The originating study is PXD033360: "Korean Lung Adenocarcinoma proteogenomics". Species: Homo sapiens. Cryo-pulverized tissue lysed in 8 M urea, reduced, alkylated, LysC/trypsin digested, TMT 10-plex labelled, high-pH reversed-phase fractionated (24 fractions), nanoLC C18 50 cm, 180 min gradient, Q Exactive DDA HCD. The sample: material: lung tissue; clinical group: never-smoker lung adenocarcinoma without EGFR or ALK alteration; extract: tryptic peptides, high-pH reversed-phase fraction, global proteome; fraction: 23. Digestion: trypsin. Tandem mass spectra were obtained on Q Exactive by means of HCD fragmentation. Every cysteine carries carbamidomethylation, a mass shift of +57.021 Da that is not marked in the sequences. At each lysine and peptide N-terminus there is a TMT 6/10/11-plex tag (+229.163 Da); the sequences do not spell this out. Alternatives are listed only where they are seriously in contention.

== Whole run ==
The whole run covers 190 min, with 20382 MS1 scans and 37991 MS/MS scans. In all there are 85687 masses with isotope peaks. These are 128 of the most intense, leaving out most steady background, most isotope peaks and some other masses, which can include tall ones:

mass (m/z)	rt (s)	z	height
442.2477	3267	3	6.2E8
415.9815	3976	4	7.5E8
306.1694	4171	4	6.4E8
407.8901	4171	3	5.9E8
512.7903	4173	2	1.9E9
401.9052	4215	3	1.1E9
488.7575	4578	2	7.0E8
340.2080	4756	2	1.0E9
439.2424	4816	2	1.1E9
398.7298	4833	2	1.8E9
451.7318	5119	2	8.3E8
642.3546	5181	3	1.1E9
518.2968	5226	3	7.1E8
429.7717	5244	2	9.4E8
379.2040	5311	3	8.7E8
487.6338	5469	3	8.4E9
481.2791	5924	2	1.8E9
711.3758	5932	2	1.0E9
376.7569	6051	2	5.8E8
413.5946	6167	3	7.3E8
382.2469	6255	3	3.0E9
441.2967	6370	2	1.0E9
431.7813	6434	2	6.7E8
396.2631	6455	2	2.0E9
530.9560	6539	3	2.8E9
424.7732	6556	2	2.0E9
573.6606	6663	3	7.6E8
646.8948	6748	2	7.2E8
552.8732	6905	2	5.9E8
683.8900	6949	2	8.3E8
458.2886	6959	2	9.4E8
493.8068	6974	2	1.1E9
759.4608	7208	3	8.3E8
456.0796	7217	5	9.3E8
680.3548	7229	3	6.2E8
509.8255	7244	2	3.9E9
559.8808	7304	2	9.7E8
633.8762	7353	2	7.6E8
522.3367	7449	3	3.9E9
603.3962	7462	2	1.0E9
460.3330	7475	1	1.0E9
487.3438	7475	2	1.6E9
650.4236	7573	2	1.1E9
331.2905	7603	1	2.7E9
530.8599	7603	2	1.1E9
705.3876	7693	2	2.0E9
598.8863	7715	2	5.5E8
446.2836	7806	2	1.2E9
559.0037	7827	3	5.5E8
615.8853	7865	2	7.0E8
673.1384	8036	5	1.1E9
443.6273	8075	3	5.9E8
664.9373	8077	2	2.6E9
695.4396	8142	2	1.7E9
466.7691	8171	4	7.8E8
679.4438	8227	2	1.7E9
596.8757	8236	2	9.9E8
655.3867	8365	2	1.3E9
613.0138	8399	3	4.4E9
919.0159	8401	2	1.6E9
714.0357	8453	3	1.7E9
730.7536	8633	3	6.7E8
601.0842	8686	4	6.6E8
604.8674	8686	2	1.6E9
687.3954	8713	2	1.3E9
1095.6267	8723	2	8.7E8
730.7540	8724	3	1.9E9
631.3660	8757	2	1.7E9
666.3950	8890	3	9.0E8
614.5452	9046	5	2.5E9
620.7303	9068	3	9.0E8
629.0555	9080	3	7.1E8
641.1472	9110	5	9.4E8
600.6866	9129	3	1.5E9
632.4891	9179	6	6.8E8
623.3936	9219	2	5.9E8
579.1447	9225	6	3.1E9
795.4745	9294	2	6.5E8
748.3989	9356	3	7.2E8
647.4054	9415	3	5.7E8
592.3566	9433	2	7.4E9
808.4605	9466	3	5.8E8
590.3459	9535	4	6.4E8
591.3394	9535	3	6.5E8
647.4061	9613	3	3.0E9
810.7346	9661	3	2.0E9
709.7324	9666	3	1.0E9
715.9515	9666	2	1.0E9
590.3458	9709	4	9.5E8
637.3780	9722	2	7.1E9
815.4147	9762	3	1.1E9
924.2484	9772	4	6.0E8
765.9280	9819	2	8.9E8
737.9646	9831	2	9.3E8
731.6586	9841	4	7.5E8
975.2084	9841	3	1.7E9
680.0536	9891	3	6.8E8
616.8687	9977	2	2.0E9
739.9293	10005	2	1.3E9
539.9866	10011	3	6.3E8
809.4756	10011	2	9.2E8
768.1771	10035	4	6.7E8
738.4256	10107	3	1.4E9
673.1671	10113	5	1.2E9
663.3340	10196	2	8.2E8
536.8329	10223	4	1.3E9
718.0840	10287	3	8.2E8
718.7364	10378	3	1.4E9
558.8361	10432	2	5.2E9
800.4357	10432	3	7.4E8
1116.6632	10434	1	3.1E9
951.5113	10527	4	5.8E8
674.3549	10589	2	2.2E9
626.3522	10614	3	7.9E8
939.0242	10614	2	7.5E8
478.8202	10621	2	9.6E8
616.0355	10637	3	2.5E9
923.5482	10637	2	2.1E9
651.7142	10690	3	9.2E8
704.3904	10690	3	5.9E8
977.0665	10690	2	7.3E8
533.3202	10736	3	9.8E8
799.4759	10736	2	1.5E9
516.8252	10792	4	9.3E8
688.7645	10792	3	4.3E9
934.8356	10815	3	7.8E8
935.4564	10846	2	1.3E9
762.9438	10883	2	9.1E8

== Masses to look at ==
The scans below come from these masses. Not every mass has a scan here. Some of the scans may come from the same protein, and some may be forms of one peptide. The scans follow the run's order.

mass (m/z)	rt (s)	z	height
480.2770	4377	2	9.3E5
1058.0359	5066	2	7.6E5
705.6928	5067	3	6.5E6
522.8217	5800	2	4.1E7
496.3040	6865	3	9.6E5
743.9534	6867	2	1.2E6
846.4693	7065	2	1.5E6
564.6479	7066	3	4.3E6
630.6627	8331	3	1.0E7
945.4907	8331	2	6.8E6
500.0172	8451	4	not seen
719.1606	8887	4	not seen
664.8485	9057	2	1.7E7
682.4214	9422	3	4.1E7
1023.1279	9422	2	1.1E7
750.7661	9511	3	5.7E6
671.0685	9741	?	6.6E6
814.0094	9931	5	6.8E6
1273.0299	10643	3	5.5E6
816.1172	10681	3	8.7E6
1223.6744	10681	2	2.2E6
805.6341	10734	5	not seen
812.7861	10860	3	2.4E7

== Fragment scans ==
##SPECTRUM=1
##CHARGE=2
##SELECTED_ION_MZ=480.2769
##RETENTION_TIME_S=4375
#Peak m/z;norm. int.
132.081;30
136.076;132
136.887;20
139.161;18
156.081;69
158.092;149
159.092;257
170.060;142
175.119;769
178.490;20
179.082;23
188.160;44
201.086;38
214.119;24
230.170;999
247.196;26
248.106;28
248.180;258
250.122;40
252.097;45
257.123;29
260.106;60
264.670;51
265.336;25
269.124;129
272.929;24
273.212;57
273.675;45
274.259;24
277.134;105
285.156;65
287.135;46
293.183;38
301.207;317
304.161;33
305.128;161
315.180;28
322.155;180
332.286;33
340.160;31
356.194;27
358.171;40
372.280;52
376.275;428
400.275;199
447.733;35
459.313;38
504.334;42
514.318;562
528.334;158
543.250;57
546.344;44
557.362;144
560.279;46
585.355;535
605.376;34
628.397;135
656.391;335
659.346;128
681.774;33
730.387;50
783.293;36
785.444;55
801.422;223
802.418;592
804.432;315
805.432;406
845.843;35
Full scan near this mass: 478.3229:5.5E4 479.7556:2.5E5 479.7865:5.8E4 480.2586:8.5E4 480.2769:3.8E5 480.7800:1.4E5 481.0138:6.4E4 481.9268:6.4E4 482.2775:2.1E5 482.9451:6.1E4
Candidate: AVNAAER (secure)
Source protein: Pleckstrin homology domain-containing family A member 3 (PLEKHA3, Q9HB20)
Ions assigned:
mz,ion
175.119,y1
304.161,y2
560.279,y5
659.346,y6
301.207,b1
400.275,b2
514.318,b3
585.355,b4
656.391,b5
158.092,y1-NH3
287.135,y2-NH3
358.171,y3-NH3
543.250,y5-NH3
273.212,a1
372.280,a2
557.362,a4
628.397,a5
257.123,int. NAA
285.156,int. VNA
356.194,int. VNAA
230.170,intact tag

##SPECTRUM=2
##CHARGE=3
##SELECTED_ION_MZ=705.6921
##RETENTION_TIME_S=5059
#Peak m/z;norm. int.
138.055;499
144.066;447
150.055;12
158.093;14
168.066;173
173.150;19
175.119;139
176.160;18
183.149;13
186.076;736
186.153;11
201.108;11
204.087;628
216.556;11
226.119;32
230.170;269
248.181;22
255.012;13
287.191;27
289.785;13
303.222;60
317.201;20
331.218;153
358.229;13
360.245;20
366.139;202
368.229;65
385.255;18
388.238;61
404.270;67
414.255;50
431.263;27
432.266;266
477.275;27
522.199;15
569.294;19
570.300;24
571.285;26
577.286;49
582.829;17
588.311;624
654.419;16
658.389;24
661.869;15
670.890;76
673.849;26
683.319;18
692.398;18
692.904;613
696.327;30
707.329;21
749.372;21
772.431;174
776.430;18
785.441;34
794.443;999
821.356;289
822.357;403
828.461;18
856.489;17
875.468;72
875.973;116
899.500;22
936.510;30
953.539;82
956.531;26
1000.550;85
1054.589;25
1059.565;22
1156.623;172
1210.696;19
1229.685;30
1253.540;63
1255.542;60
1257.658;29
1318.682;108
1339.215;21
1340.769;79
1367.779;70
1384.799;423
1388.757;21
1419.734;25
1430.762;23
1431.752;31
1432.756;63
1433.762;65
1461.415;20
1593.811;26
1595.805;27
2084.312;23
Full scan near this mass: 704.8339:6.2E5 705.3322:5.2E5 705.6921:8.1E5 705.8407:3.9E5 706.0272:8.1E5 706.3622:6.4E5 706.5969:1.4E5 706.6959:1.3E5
Candidate: FLSYN(+730.26)VTRR (probable)
Source protein: Protein O-glucosyltransferase 1 (POGLUT1, Q8NBL1)
Ions assigned:
mz,ion
175.119,y1
331.218,y2
432.266,y3
953.539,b6
1054.589,b7
1210.696,b8
158.093,y1-NH3
414.255,y3-H2O
936.510,b6-NH3
138.055,HexNAc fragment
144.066,HexNAc fragment
168.066,HexNAc-2H2O
186.076,HexNAc-H2O
204.087,HexNAc
366.139,HexHexNAc
692.904,Y0++
794.443,Y1++
1384.799,Y0
230.170,intact tag

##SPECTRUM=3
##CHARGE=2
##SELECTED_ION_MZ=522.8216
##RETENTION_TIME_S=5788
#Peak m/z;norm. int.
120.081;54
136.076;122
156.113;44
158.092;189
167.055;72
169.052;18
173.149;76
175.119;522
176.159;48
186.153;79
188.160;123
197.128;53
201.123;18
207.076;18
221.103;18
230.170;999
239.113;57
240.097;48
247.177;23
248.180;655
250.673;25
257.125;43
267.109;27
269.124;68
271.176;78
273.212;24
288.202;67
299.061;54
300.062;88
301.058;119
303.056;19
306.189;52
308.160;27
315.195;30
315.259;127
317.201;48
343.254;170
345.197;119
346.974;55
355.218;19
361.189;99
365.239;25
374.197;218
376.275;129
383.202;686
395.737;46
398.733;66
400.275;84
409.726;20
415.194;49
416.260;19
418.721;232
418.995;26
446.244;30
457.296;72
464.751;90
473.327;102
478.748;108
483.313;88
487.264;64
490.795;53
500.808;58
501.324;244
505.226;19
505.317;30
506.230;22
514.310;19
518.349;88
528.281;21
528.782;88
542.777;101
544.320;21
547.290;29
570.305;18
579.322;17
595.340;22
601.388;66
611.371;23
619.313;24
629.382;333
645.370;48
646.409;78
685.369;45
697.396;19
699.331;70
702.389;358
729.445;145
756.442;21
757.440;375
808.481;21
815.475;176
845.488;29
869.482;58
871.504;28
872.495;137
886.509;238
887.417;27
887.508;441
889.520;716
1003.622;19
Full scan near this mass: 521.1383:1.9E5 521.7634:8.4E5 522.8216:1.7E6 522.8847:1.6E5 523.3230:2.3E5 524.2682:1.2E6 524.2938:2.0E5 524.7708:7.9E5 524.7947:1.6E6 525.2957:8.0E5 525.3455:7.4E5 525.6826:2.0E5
Candidate: IGTQQIR (secure)
Source protein: Collagen alpha-3(VI) chain (COL6A3, P12111)
Ions assigned:
mz,ion
175.119,y1
288.202,y2
416.260,y3
544.320,y4
645.370,y5
702.389,y6
343.254,b1
400.275,b2
501.324,b3
629.382,b4
757.440,b5
158.092,y1-NH3
271.176,y2-NH3
685.369,y6-NH3
483.313,b3-H2O
611.371,b4-H2O
315.259,a1
473.327,a3
601.388,a4
729.445,a5
514.310,p-NH3++
415.194,int. GTQQ
230.170,intact tag

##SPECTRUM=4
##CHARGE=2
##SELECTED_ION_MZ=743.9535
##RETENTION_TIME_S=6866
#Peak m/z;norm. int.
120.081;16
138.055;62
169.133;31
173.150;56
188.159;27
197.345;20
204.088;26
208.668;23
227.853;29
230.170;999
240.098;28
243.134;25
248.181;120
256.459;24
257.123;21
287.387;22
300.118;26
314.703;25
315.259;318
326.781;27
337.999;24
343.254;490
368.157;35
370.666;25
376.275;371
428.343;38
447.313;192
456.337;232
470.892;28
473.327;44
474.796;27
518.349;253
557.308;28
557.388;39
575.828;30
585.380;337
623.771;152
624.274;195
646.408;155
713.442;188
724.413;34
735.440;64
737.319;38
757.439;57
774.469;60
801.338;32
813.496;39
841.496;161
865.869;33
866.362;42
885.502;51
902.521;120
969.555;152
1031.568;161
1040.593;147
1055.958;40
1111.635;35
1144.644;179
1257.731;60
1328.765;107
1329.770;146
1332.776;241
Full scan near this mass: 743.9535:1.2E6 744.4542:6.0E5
Candidate: ILEQQQAAK (secure)
Source protein: Uncharacterized protein C19orf47 (C19orf47, Q8N9M1)
Ions assigned:
mz,ion
376.275,y1
447.313,y2
518.349,y3
646.408,y4
774.469,y5
902.521,y6
1031.568,y7
1144.644,y8
343.254,b1
456.337,b2
585.380,b3
713.442,b4
841.496,b5
969.555,b6
1040.593,b7
1111.635,b8
757.439,y5-NH3
885.502,y6-NH3
315.259,a1
428.343,a2
557.388,a3
735.440,p-NH3++
243.134,int. LE
257.123,int. QQ
230.170,intact tag

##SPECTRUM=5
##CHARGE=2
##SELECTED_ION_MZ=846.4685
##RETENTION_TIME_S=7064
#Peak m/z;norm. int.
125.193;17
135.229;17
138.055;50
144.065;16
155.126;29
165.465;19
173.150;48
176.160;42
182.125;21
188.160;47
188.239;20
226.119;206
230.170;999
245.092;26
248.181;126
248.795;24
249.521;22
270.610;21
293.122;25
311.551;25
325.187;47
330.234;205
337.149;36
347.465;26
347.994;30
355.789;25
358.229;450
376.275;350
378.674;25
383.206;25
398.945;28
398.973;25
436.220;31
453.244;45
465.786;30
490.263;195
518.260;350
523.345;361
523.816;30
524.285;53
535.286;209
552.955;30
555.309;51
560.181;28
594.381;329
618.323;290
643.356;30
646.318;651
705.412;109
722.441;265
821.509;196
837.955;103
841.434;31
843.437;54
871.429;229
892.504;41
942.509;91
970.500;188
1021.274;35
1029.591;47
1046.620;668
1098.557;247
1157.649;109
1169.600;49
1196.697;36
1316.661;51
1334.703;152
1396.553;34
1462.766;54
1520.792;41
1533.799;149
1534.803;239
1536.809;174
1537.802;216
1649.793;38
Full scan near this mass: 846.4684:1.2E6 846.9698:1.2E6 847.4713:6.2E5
Candidate: QCQPQVQAFK (secure)
Source protein: Cytochrome c oxidase assembly factor 4 homolog, mitochondrial (COA4, Q9NYJ1)
Ions assigned:
mz,ion
376.275,y1
523.345,y2
594.381,y3
722.441,y4
821.509,y5
1046.620,y7
523.816,y7++
1334.703,y9
358.229,b1
518.260,b2
646.318,b3
871.429,b5
970.500,b6
1098.557,b7
1169.600,b8
1316.661,b9
705.412,y4-NH3
1029.591,y7-NH3
1157.649,y8-NH3
330.234,a1
490.263,a2
618.323,a3
843.437,a5
942.509,a6
837.955,p-NH3++
226.119,int. QP
325.187,int. PQV
453.244,int. QPQV
524.285,int. PQVQA
230.170,intact tag

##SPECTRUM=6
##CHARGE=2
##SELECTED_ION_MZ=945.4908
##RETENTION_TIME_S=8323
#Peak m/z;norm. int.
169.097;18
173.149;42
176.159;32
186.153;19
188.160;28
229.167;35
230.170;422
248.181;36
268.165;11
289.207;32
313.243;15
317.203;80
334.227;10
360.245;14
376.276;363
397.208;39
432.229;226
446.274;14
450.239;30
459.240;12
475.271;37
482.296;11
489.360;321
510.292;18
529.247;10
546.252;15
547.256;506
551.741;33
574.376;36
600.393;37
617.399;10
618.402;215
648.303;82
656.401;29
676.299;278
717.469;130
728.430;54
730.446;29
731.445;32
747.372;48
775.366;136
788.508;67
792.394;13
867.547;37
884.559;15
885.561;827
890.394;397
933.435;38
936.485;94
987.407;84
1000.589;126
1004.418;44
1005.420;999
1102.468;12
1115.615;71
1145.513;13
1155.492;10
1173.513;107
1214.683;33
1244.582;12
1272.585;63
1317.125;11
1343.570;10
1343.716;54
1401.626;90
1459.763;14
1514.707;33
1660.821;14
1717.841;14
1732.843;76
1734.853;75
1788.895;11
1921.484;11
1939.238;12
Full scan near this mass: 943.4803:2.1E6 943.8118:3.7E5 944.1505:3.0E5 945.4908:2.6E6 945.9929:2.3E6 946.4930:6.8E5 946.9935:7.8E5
Candidate: SDDEVDDPAVELK (secure)
Source protein: Collagen alpha-3(VI) chain (COL6A3, P12111)
Ions assigned:
mz,ion
376.276,y1
489.360,y2
618.402,y3
717.469,y4
788.508,y5
885.561,y6
1000.589,y7
1115.615,y8
1214.683,y9
1343.716,y10
317.203,b1
432.229,b2
547.256,b3
676.299,b4
775.366,b5
890.394,b6
1005.420,b7
1102.468,b8
1173.513,b9
1272.585,b10
1401.626,b11
1514.707,b12
600.393,y3-H2O
867.547,y6-H2O
529.247,b3-H2O
987.407,b7-H2O
1155.492,b9-H2O
289.207,a1
648.303,a4
747.372,a5
1145.513,a9
1244.582,a10
936.485,p-H2O++
169.097,int. PA
268.165,int. PAV
397.208,int. PAVE
510.292,int. PAVEL
230.170,intact tag

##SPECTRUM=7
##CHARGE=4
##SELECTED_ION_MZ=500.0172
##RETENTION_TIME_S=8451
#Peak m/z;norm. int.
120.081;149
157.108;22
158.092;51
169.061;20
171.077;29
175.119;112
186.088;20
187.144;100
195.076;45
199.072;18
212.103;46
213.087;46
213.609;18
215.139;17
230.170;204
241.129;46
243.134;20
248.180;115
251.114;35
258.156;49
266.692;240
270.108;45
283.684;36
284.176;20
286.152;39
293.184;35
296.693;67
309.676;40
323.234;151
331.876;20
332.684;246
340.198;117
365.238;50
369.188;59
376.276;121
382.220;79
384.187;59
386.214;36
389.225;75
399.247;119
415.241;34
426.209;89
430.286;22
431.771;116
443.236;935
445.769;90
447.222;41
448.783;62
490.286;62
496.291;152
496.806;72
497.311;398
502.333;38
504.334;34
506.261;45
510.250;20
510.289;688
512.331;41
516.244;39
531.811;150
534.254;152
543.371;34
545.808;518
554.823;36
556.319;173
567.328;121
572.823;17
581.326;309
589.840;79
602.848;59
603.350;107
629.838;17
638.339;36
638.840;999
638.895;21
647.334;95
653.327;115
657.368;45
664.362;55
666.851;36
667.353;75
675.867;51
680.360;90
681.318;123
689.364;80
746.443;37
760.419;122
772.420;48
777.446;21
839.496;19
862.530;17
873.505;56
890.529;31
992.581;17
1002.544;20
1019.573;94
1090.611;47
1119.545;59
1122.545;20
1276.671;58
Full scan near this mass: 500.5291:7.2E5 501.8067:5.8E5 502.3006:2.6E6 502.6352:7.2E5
Candidate: YRDLIEAADTIGQM(+15.99)R (probable)
Source protein: Conserved oligomeric Golgi complex subunit 1 (COG1, Q8WTW3)
Ions assigned:
mz,ion
175.119,y1
664.362,b3
332.684,b3++
777.446,b4
389.225,b4++
890.529,b5
445.769,b5++
1019.573,b6
510.289,b6++
1090.611,b7
545.808,b7++
581.326,b8++
1276.671,b9
638.840,b9++
689.364,b10++
157.108,y1-H2O
158.092,y1-NH3
258.156,y2-CH4SO
386.214,y3-CH4SO
443.236,y4-CH4SO
556.319,y5-CH4SO
657.368,y6-CH4SO
647.334,b3-NH3
760.419,b4-NH3
873.505,b5-NH3
1002.544,b6-NH3
629.838,b9-H2O++
680.360,b10-H2O++
365.238,a1
862.530,a5
230.170,intact tag

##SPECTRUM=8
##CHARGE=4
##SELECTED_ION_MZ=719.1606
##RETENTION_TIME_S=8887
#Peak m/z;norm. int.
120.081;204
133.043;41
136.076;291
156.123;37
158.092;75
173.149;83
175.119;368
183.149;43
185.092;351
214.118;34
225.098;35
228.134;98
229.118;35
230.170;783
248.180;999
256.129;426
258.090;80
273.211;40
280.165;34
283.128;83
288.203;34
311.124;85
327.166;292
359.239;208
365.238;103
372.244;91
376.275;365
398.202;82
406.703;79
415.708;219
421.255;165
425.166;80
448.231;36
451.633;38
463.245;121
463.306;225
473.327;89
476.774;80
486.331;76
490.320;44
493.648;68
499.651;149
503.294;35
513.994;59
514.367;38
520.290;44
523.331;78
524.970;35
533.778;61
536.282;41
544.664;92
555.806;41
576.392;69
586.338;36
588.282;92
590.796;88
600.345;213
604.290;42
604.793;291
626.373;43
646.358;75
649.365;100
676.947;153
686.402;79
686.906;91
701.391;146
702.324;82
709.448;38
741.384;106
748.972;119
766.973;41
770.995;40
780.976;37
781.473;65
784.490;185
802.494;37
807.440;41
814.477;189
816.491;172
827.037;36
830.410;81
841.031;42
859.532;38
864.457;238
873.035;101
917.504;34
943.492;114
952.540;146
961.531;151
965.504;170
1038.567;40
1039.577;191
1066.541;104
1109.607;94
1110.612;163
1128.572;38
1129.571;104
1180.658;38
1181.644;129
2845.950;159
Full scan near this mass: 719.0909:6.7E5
Candidate: KM(+15.99)KPLDGSALYTGSALDFVR as its M+1 isotope (probable); KMKP(+15.99)LDGSALYTGSALDFVR as its M+1 isotope (outside chance)
Source protein: Collagen alpha-3(VI) chain (COL6A3, P12111)
Ions assigned, taking the likeliest candidate:
mz,ion
175.119,y1
421.255,y3
536.282,y4
649.365,y5
807.440,y7
864.457,y8
965.504,y9
1128.572,y10
780.976,b8++
816.491,b9++
544.664,b9+++
873.035,b10++
158.092,y1-NH3
120.081,imm F
136.076,imm Y
230.170,intact tag
781.473,b8++ M+1
1129.571,y10 M+1

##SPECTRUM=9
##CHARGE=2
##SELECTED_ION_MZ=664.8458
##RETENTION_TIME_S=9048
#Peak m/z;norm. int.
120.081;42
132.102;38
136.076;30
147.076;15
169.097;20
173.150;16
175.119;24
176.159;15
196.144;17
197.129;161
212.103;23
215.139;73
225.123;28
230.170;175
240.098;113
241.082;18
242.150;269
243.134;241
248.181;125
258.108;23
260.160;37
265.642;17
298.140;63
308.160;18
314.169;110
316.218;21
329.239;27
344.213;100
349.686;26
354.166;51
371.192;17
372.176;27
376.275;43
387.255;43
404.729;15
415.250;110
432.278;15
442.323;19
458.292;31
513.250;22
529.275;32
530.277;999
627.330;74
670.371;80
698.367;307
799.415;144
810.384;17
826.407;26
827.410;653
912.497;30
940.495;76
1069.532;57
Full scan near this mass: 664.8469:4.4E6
Candidate: NADPAELEQI (secure)
Source protein: Collagen alpha-3(VI) chain (COL6A3, P12111)
Ions assigned:
mz,ion
132.102,y1
260.160,y2
799.415,y7
344.213,b1
415.250,b2
530.277,b3
627.330,b4
698.367,b5
827.410,b6
940.495,b7
1069.532,b8
242.150,y2-H2O
243.134,y2-NH3
371.192,y3-H2O
372.176,y3-NH3
513.250,b3-NH3
810.384,b6-NH3
316.218,a1
387.255,a2
670.371,a5
912.497,a7
169.097,int. PA
240.098,int. EQ-H2O
258.108,int. EQ
298.140,int. PAE
314.169,int. AEL
230.170,intact tag

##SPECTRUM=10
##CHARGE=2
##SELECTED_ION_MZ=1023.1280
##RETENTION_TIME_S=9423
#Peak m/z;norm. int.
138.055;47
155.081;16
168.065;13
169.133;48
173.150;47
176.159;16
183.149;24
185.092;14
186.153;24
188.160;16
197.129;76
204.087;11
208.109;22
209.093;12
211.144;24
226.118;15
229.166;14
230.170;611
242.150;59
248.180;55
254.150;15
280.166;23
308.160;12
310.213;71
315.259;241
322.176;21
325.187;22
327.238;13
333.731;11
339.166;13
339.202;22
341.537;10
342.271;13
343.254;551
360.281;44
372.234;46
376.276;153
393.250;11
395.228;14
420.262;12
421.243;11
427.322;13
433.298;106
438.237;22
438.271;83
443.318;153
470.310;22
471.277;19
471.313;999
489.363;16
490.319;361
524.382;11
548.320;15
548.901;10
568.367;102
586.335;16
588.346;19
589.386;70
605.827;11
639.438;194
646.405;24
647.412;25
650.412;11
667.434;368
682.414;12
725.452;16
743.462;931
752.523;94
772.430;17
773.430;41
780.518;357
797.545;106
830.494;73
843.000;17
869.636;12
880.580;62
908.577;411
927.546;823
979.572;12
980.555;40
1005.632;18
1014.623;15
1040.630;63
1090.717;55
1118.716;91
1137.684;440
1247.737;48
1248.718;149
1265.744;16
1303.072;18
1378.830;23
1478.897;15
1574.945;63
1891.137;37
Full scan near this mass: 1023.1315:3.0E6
Candidate: LQPVLQPLPSPGVGGK (secure)
Source protein: Collagen alpha-3(VI) chain (COL6A3, P12111)
Ions assigned:
mz,ion
376.276,y1
433.298,y2
490.319,y3
589.386,y4
646.405,y5
743.462,y6
830.494,y7
927.546,y8
1040.630,y9
1137.684,y10
1265.744,y11
1378.830,y12
1574.945,y14
343.254,b1
471.313,b2
568.367,b3
667.434,b4
780.518,b5
908.577,b6
1005.632,b7
1118.716,b8
1247.737,y11-H2O
1248.718,y11-NH3
843.000,y15-H2O++
650.412,b4-NH3
315.259,a1
443.318,a2
639.438,a4
752.523,a5
880.580,a6
1090.717,a8
1014.623,p-NH3++
155.081,int. PG
169.133,int. PV-CO
183.149,int. PL-CO
185.092,int. PS
197.129,int. PV
211.144,int. PL
226.118,int. QP
242.150,int. LQ
254.150,int. PGV
310.213,int. PVL
325.187,int. QPV
339.166,int. PSPG
339.202,int. LQP
395.228,int. PLPS
438.237,int. PSPGV
438.271,int. QPVL
230.170,intact tag

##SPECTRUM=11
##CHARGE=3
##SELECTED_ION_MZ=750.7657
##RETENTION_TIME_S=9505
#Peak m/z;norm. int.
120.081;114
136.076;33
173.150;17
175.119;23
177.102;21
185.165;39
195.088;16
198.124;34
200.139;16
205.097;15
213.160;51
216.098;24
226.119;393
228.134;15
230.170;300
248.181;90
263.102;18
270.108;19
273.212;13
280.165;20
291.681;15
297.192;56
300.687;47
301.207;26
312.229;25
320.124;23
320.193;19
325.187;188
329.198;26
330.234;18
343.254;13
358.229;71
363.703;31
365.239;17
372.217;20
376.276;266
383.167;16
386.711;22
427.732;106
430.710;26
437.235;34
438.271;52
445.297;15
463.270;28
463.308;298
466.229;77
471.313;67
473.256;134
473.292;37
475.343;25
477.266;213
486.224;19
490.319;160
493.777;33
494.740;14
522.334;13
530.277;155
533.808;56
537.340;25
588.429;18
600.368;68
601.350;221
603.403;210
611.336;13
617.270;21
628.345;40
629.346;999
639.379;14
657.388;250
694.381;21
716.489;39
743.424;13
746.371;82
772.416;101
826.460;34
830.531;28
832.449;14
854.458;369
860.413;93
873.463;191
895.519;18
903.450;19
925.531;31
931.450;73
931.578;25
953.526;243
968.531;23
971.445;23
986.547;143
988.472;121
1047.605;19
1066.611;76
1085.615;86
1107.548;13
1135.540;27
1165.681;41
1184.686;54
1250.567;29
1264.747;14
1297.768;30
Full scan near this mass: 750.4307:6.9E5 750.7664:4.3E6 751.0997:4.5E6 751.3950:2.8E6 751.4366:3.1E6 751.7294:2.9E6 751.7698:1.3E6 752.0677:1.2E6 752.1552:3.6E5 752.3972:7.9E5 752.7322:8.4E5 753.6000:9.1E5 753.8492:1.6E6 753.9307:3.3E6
Candidate: AGDGVPQVIVVLTDGHSK (secure)
Source protein: Collagen alpha-3(VI) chain (COL6A3, P12111)
Ions assigned:
mz,ion
376.276,y1
463.308,y2
600.368,y3
300.687,y3++
657.388,y4
329.198,y4++
772.416,y5
386.711,y5++
873.463,y6
437.235,y6++
986.547,y7
493.777,y7++
1085.615,y8
1184.686,y9
1297.768,y10
301.207,b1
358.229,b2
473.256,b3
530.277,b4
629.346,b5
854.458,b7
953.526,b8
1066.611,b9
1165.681,b10
1264.747,b11
445.297,y2-H2O
291.681,y3-H2O++
639.379,y4-H2O
320.193,y4-H2O++
968.531,y7-H2O
611.336,b5-H2O
273.212,a1
330.234,a2
601.350,a5
826.460,a7
925.531,a8
185.165,int. VI-CO
195.088,int. GH
198.124,int. PQ-CO
200.139,int. QV-CO
213.160,int. VI
226.119,int. PQ
228.134,int. QV
312.229,int. VIV
325.187,int. VPQ
438.271,int. PQVI
537.340,int. PQVIV
230.170,intact tag
Likely co-fragmented peptide: QLCDNAGFDATNILNK (3+), giving b2 471.313, y2 490.319, y3 603.403, y4 716.489, b4 746.371, y5 830.531, b5 860.413, b6 931.450, y6 931.578, b7 988.472, b8 1135.540, b9 1250.567

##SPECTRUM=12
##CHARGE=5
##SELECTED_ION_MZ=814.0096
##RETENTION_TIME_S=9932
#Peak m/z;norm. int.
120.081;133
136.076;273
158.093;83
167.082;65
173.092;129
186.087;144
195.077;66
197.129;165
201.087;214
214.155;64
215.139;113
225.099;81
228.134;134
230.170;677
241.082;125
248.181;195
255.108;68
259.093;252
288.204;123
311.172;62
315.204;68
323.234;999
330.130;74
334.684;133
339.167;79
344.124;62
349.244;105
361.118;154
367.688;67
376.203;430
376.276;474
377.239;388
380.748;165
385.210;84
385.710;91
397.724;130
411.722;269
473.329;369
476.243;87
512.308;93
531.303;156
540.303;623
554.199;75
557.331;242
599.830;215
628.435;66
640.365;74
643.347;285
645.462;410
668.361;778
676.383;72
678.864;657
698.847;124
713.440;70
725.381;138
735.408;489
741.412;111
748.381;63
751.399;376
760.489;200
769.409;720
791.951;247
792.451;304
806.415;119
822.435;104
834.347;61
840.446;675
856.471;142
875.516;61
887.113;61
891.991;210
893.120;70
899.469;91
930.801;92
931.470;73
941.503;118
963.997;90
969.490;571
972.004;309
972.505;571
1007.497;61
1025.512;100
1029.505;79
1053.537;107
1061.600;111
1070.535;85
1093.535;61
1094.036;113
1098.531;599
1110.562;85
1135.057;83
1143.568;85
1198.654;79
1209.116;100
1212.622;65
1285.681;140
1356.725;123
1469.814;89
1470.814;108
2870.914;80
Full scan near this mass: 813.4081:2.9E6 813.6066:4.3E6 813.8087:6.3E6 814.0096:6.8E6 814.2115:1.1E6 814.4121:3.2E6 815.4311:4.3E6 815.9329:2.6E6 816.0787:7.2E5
Candidate: FYQTAEELNASTLM(+15.99)NYCAEIIASHWDDLRK as its M+2 isotope (probable)
Source protein: Rabankyrin-5 (ANKFY1, Q9P2R3)
Ions assigned:
mz,ion
376.276,y1
645.462,y3
323.234,y3++
760.489,y4
380.748,y4++
875.516,y5
1061.600,y6
531.303,y6++
1198.654,y7
599.830,y7++
1285.681,y8
643.347,y8++
1356.725,y9
678.864,y9++
1469.814,y10
735.408,y10++
791.951,y11++
856.471,y12++
891.991,y13++
972.004,y14++
1053.537,y15++
1110.562,y16++
377.239,b1
540.303,b2
668.361,b3
769.409,b4
840.446,b5
969.490,b6
1098.531,b7
628.435,y3-NH3
751.399,b4-H2O
822.435,b5-H2O
349.244,a1
512.308,a2
640.365,a3
741.412,a4
1070.535,a7
158.093,int. NA-CO
173.092,int. TA
186.087,int. NA
197.129,int. TL-H2O
201.087,int. AE
215.139,int. TL
225.099,int. SH
228.134,int. LN
241.082,int. EE-H2O
259.093,int. EE
330.130,int. AEE
361.118,int. CAE
554.199,int. HWDD
120.081,imm F
136.076,imm Y
230.170,intact tag
792.451,y11++ M+1
972.505,y14++ M+1
1470.814,y10 M+1

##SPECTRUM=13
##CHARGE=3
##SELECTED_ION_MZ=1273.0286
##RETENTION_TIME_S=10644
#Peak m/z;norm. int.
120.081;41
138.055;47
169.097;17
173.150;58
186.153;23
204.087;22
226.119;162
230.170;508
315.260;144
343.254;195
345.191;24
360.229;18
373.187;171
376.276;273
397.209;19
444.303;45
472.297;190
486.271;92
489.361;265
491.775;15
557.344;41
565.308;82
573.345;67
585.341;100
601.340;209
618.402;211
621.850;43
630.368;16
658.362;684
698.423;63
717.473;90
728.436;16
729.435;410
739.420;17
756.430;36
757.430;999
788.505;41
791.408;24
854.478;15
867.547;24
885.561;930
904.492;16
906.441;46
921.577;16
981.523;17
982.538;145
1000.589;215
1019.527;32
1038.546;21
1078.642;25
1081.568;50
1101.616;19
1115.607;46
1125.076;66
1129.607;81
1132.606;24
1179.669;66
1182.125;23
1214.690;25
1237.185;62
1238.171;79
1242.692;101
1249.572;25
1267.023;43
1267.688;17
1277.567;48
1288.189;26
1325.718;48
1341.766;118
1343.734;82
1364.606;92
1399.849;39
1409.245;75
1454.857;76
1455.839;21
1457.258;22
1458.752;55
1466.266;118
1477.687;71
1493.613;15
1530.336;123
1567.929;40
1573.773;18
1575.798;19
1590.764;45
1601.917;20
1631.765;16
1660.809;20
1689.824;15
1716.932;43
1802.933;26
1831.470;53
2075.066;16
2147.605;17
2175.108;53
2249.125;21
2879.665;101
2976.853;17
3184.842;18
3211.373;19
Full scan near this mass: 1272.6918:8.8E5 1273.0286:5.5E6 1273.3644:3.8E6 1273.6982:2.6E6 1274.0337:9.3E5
Candidate: IEEGVPQFLVLISSGKSDDEVDDPAVELK as its M+1 isotope (secure)
Source protein: Collagen alpha-3(VI) chain (COL6A3, P12111)
Ions assigned:
mz,ion
376.276,y1
489.361,y2
618.402,y3
717.473,y4
788.505,y5
885.561,y6
1000.589,y7
1115.607,y8
1214.690,y9
1343.734,y10
1458.752,y11
1573.773,y12
1660.809,y13
1081.568,y16++
1125.076,y17++
1238.171,y19++
1530.336,y24++
343.254,b1
472.297,b2
601.340,b3
658.362,b4
757.430,b5
854.478,b6
982.538,b7
1129.607,b8
1242.692,b9
1341.766,b10
1454.857,b11
1567.929,b12
1078.642,b16++
1179.669,b18++
1237.185,b19++
1466.266,b23++
867.547,y6-H2O
1325.718,y10-H2O
739.420,b5-H2O
1457.258,b23-H2O++
315.260,a1
444.303,a2
573.345,a3
630.368,a4
729.435,a5
1101.616,a8
1267.023,p-NH3+++
169.097,int. PA
226.119,int. PQ
360.229,int. FLV
373.187,int. PQF
397.209,int. PAVE
486.271,int. PQFL
585.341,int. PQFLV
698.423,int. PQFLVL
120.081,imm F
230.170,intact tag

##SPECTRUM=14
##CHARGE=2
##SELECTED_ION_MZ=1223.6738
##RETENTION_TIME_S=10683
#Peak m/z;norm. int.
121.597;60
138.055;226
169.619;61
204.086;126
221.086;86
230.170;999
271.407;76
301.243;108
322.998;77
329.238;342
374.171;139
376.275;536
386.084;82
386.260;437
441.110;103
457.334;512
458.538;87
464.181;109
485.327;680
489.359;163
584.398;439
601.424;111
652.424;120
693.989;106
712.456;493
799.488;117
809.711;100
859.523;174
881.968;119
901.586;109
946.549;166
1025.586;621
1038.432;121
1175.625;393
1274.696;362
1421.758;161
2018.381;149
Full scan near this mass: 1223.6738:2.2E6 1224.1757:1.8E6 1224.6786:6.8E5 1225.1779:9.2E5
Candidate: VGVVQFSNDVFPEFYLK (secure)
Source protein: Collagen alpha-3(VI) chain (COL6A3, P12111)
Ions assigned:
mz,ion
376.275,y1
489.359,y2
652.424,y3
799.488,y4
1025.586,y6
329.238,b1
386.260,b2
485.327,b3
584.398,b4
712.456,b5
859.523,b6
946.549,b7
1175.625,b9
1274.696,b10
1421.758,b11
301.243,a1
457.334,a3
374.171,int. FPE
464.181,int. FSND
230.170,intact tag

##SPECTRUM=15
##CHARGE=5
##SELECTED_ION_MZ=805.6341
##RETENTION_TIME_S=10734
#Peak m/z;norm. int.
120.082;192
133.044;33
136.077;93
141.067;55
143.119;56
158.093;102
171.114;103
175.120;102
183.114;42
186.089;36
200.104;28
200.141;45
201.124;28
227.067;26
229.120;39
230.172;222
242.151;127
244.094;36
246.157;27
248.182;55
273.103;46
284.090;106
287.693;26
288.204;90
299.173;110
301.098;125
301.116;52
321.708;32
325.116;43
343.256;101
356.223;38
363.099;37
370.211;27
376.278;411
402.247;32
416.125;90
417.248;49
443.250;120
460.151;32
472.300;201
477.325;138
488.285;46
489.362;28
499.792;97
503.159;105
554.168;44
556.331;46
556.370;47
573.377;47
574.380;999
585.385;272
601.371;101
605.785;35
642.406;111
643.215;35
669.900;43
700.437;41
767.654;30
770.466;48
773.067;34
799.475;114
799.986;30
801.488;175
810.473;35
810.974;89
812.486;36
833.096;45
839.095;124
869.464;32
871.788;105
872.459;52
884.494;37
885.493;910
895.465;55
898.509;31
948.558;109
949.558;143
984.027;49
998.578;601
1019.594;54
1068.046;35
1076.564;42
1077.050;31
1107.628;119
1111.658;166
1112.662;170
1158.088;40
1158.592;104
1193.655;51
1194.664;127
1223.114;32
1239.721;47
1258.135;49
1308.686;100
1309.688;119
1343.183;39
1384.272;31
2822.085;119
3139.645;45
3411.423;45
Candidate: LEIGQDLIQVAVAQYADTVRPEFYFN(+0.98)THPTK as its M+1 isotope (probable)
Source protein: Collagen alpha-3(VI) chain (COL6A3, P12111)
Ions assigned:
mz,ion
376.278,y1
477.325,y2
574.380,y3
287.693,y3++
356.223,y4++
812.486,y5
984.027,y14++
1077.050,y16++
1158.592,y17++
1258.135,y19++
839.095,y19+++
1343.183,y21++
343.256,b1
472.300,b2
585.385,b3
642.406,b4
770.466,b5
885.493,b6
998.578,b7
1111.658,b8
1239.721,b9
556.370,y3-H2O
1068.046,y16-H2O++
143.119,int. IG-CO
158.093,int. GQ-CO
171.114,int. IG
183.114,int. TV-H2O
186.089,int. GQ
200.104,int. AQ
201.124,int. TV
229.120,int. DL
242.151,int. IQ
244.094,int. QD
299.173,int. IGQ
301.116,int. GQD
370.211,int. AVAQ
120.082,imm F
136.077,imm Y
230.172,intact tag
1112.662,b8 M+1

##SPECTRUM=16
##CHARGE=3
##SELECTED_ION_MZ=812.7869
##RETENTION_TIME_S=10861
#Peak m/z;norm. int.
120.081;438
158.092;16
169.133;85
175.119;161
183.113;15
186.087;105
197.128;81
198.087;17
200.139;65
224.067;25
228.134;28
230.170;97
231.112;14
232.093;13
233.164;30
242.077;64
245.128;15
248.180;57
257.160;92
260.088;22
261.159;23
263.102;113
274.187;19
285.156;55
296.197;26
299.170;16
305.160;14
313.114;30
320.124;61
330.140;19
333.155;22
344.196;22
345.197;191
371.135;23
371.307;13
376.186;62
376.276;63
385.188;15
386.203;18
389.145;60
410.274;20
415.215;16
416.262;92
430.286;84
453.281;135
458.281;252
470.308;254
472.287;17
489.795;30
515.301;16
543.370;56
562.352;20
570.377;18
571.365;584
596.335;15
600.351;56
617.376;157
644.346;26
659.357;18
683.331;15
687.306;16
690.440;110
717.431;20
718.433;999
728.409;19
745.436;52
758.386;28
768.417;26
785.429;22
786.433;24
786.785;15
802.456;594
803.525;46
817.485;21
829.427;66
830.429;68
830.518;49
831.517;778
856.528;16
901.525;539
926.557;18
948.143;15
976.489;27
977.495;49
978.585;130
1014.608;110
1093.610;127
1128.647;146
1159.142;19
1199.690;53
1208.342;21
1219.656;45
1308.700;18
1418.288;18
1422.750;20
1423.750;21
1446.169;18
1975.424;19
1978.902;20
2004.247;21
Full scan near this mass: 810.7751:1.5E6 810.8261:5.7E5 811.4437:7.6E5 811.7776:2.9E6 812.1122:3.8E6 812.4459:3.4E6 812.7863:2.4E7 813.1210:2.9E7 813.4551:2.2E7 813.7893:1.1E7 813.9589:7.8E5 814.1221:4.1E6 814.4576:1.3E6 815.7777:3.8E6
Candidate: DILFLFDGSANLVGQFPVVR (secure)
Source protein: Collagen alpha-3(VI) chain (COL6A3, P12111)
Ions assigned:
mz,ion
175.119,y1
274.187,y2
470.308,y4
617.376,y5
745.436,y6
802.456,y7
901.525,y8
1014.608,y9
1128.647,y10
1199.690,y11
600.351,y11++
345.197,b1
458.281,b2
571.365,b3
718.433,b4
831.517,b5
978.585,b6
1093.610,b7
1308.700,b10
1422.750,b11
158.092,y1-NH3
257.160,y2-NH3
453.281,y4-NH3
728.409,y6-NH3
785.429,y7-NH3
1219.656,b9-H2O
430.286,a2
543.370,a3
690.440,a4
803.525,a5
169.133,int. PV-CO
186.087,int. AN
197.128,int. PV
200.139,int. NL-CO
228.134,int. NL
233.164,int. LF-CO
242.077,int. DGS-H2O
245.128,int. FP
260.088,int. DGS
261.159,int. LF
263.102,int. FD
285.156,int. VGQ
296.197,int. PVV
299.170,int. ANL
320.124,int. FDG
330.140,int. GSAN
333.155,int. GQF
344.196,int. FPV
376.186,int. LFD
386.203,int. SANL
120.081,imm F
230.170,intact tag
1423.750,b11 M+1

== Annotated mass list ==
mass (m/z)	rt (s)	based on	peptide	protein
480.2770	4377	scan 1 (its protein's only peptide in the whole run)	AVNAAER	PLEKHA3 (rests on one peptide)
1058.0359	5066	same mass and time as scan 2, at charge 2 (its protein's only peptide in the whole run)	FLSYN(+730.26)VTRR	POGLUT1 (rests on one peptide)
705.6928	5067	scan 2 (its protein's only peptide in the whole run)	FLSYN(+730.26)VTRR	POGLUT1 (rests on one peptide)
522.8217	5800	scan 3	IGTQQIR	COL6A3
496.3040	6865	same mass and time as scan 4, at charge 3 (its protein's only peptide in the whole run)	ILEQQQAAK	C19orf47 (rests on one peptide)
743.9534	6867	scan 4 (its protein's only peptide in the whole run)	ILEQQQAAK	C19orf47 (rests on one peptide)
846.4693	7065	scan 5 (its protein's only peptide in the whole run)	QCQPQVQAFK	COA4 (rests on one peptide)
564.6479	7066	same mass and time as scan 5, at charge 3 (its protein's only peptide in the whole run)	QCQPQVQAFK	COA4 (rests on one peptide)
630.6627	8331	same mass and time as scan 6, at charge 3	SDDEVDDPAVELK	COL6A3
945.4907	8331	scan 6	SDDEVDDPAVELK	COL6A3
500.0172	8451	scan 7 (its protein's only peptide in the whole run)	YRDLIEAADTIGQM(+15.99)R	COG1 (rests on one peptide)
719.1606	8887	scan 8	KM(+15.99)KPLDGSALYTGSALDFVR as its M+1 isotope (site uncertain)	COL6A3
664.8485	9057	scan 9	NADPAELEQI	COL6A3
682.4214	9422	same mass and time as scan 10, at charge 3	LQPVLQPLPSPGVGGK	COL6A3
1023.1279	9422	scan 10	LQPVLQPLPSPGVGGK	COL6A3
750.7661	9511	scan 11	AGDGVPQVIVVLTDGHSK	COL6A3
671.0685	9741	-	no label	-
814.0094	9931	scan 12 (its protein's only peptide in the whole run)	FYQTAEELNASTLM(+15.99)NYCAEIIASHWDDLRK as its M+2 isotope	ANKFY1 (rests on one peptide)
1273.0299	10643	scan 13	IEEGVPQFLVLISSGKSDDEVDDPAVELK as its M+1 isotope	COL6A3
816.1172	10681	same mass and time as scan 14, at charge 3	VGVVQFSNDVFPEFYLK	COL6A3
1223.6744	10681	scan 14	VGVVQFSNDVFPEFYLK	COL6A3
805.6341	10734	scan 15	LEIGQDLIQVAVAQYADTVRPEFYFN(+0.98)THPTK as its M+1 isotope	COL6A3
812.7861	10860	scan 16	DILFLFDGSANLVGQFPVVR	COL6A3

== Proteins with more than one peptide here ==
- Scans 3, 6, 8, 9, 10, 11, 13, 14, 15 and 16: 10 peptides of Collagen alpha-3(VI) chain (COL6A3, P12111). These scans cover residues 138-155, 274-280, 475-505, 514-533, 837-856, 977-986, 1216-1231, 1332-1360 and 1475-1491 of its 3177 residues.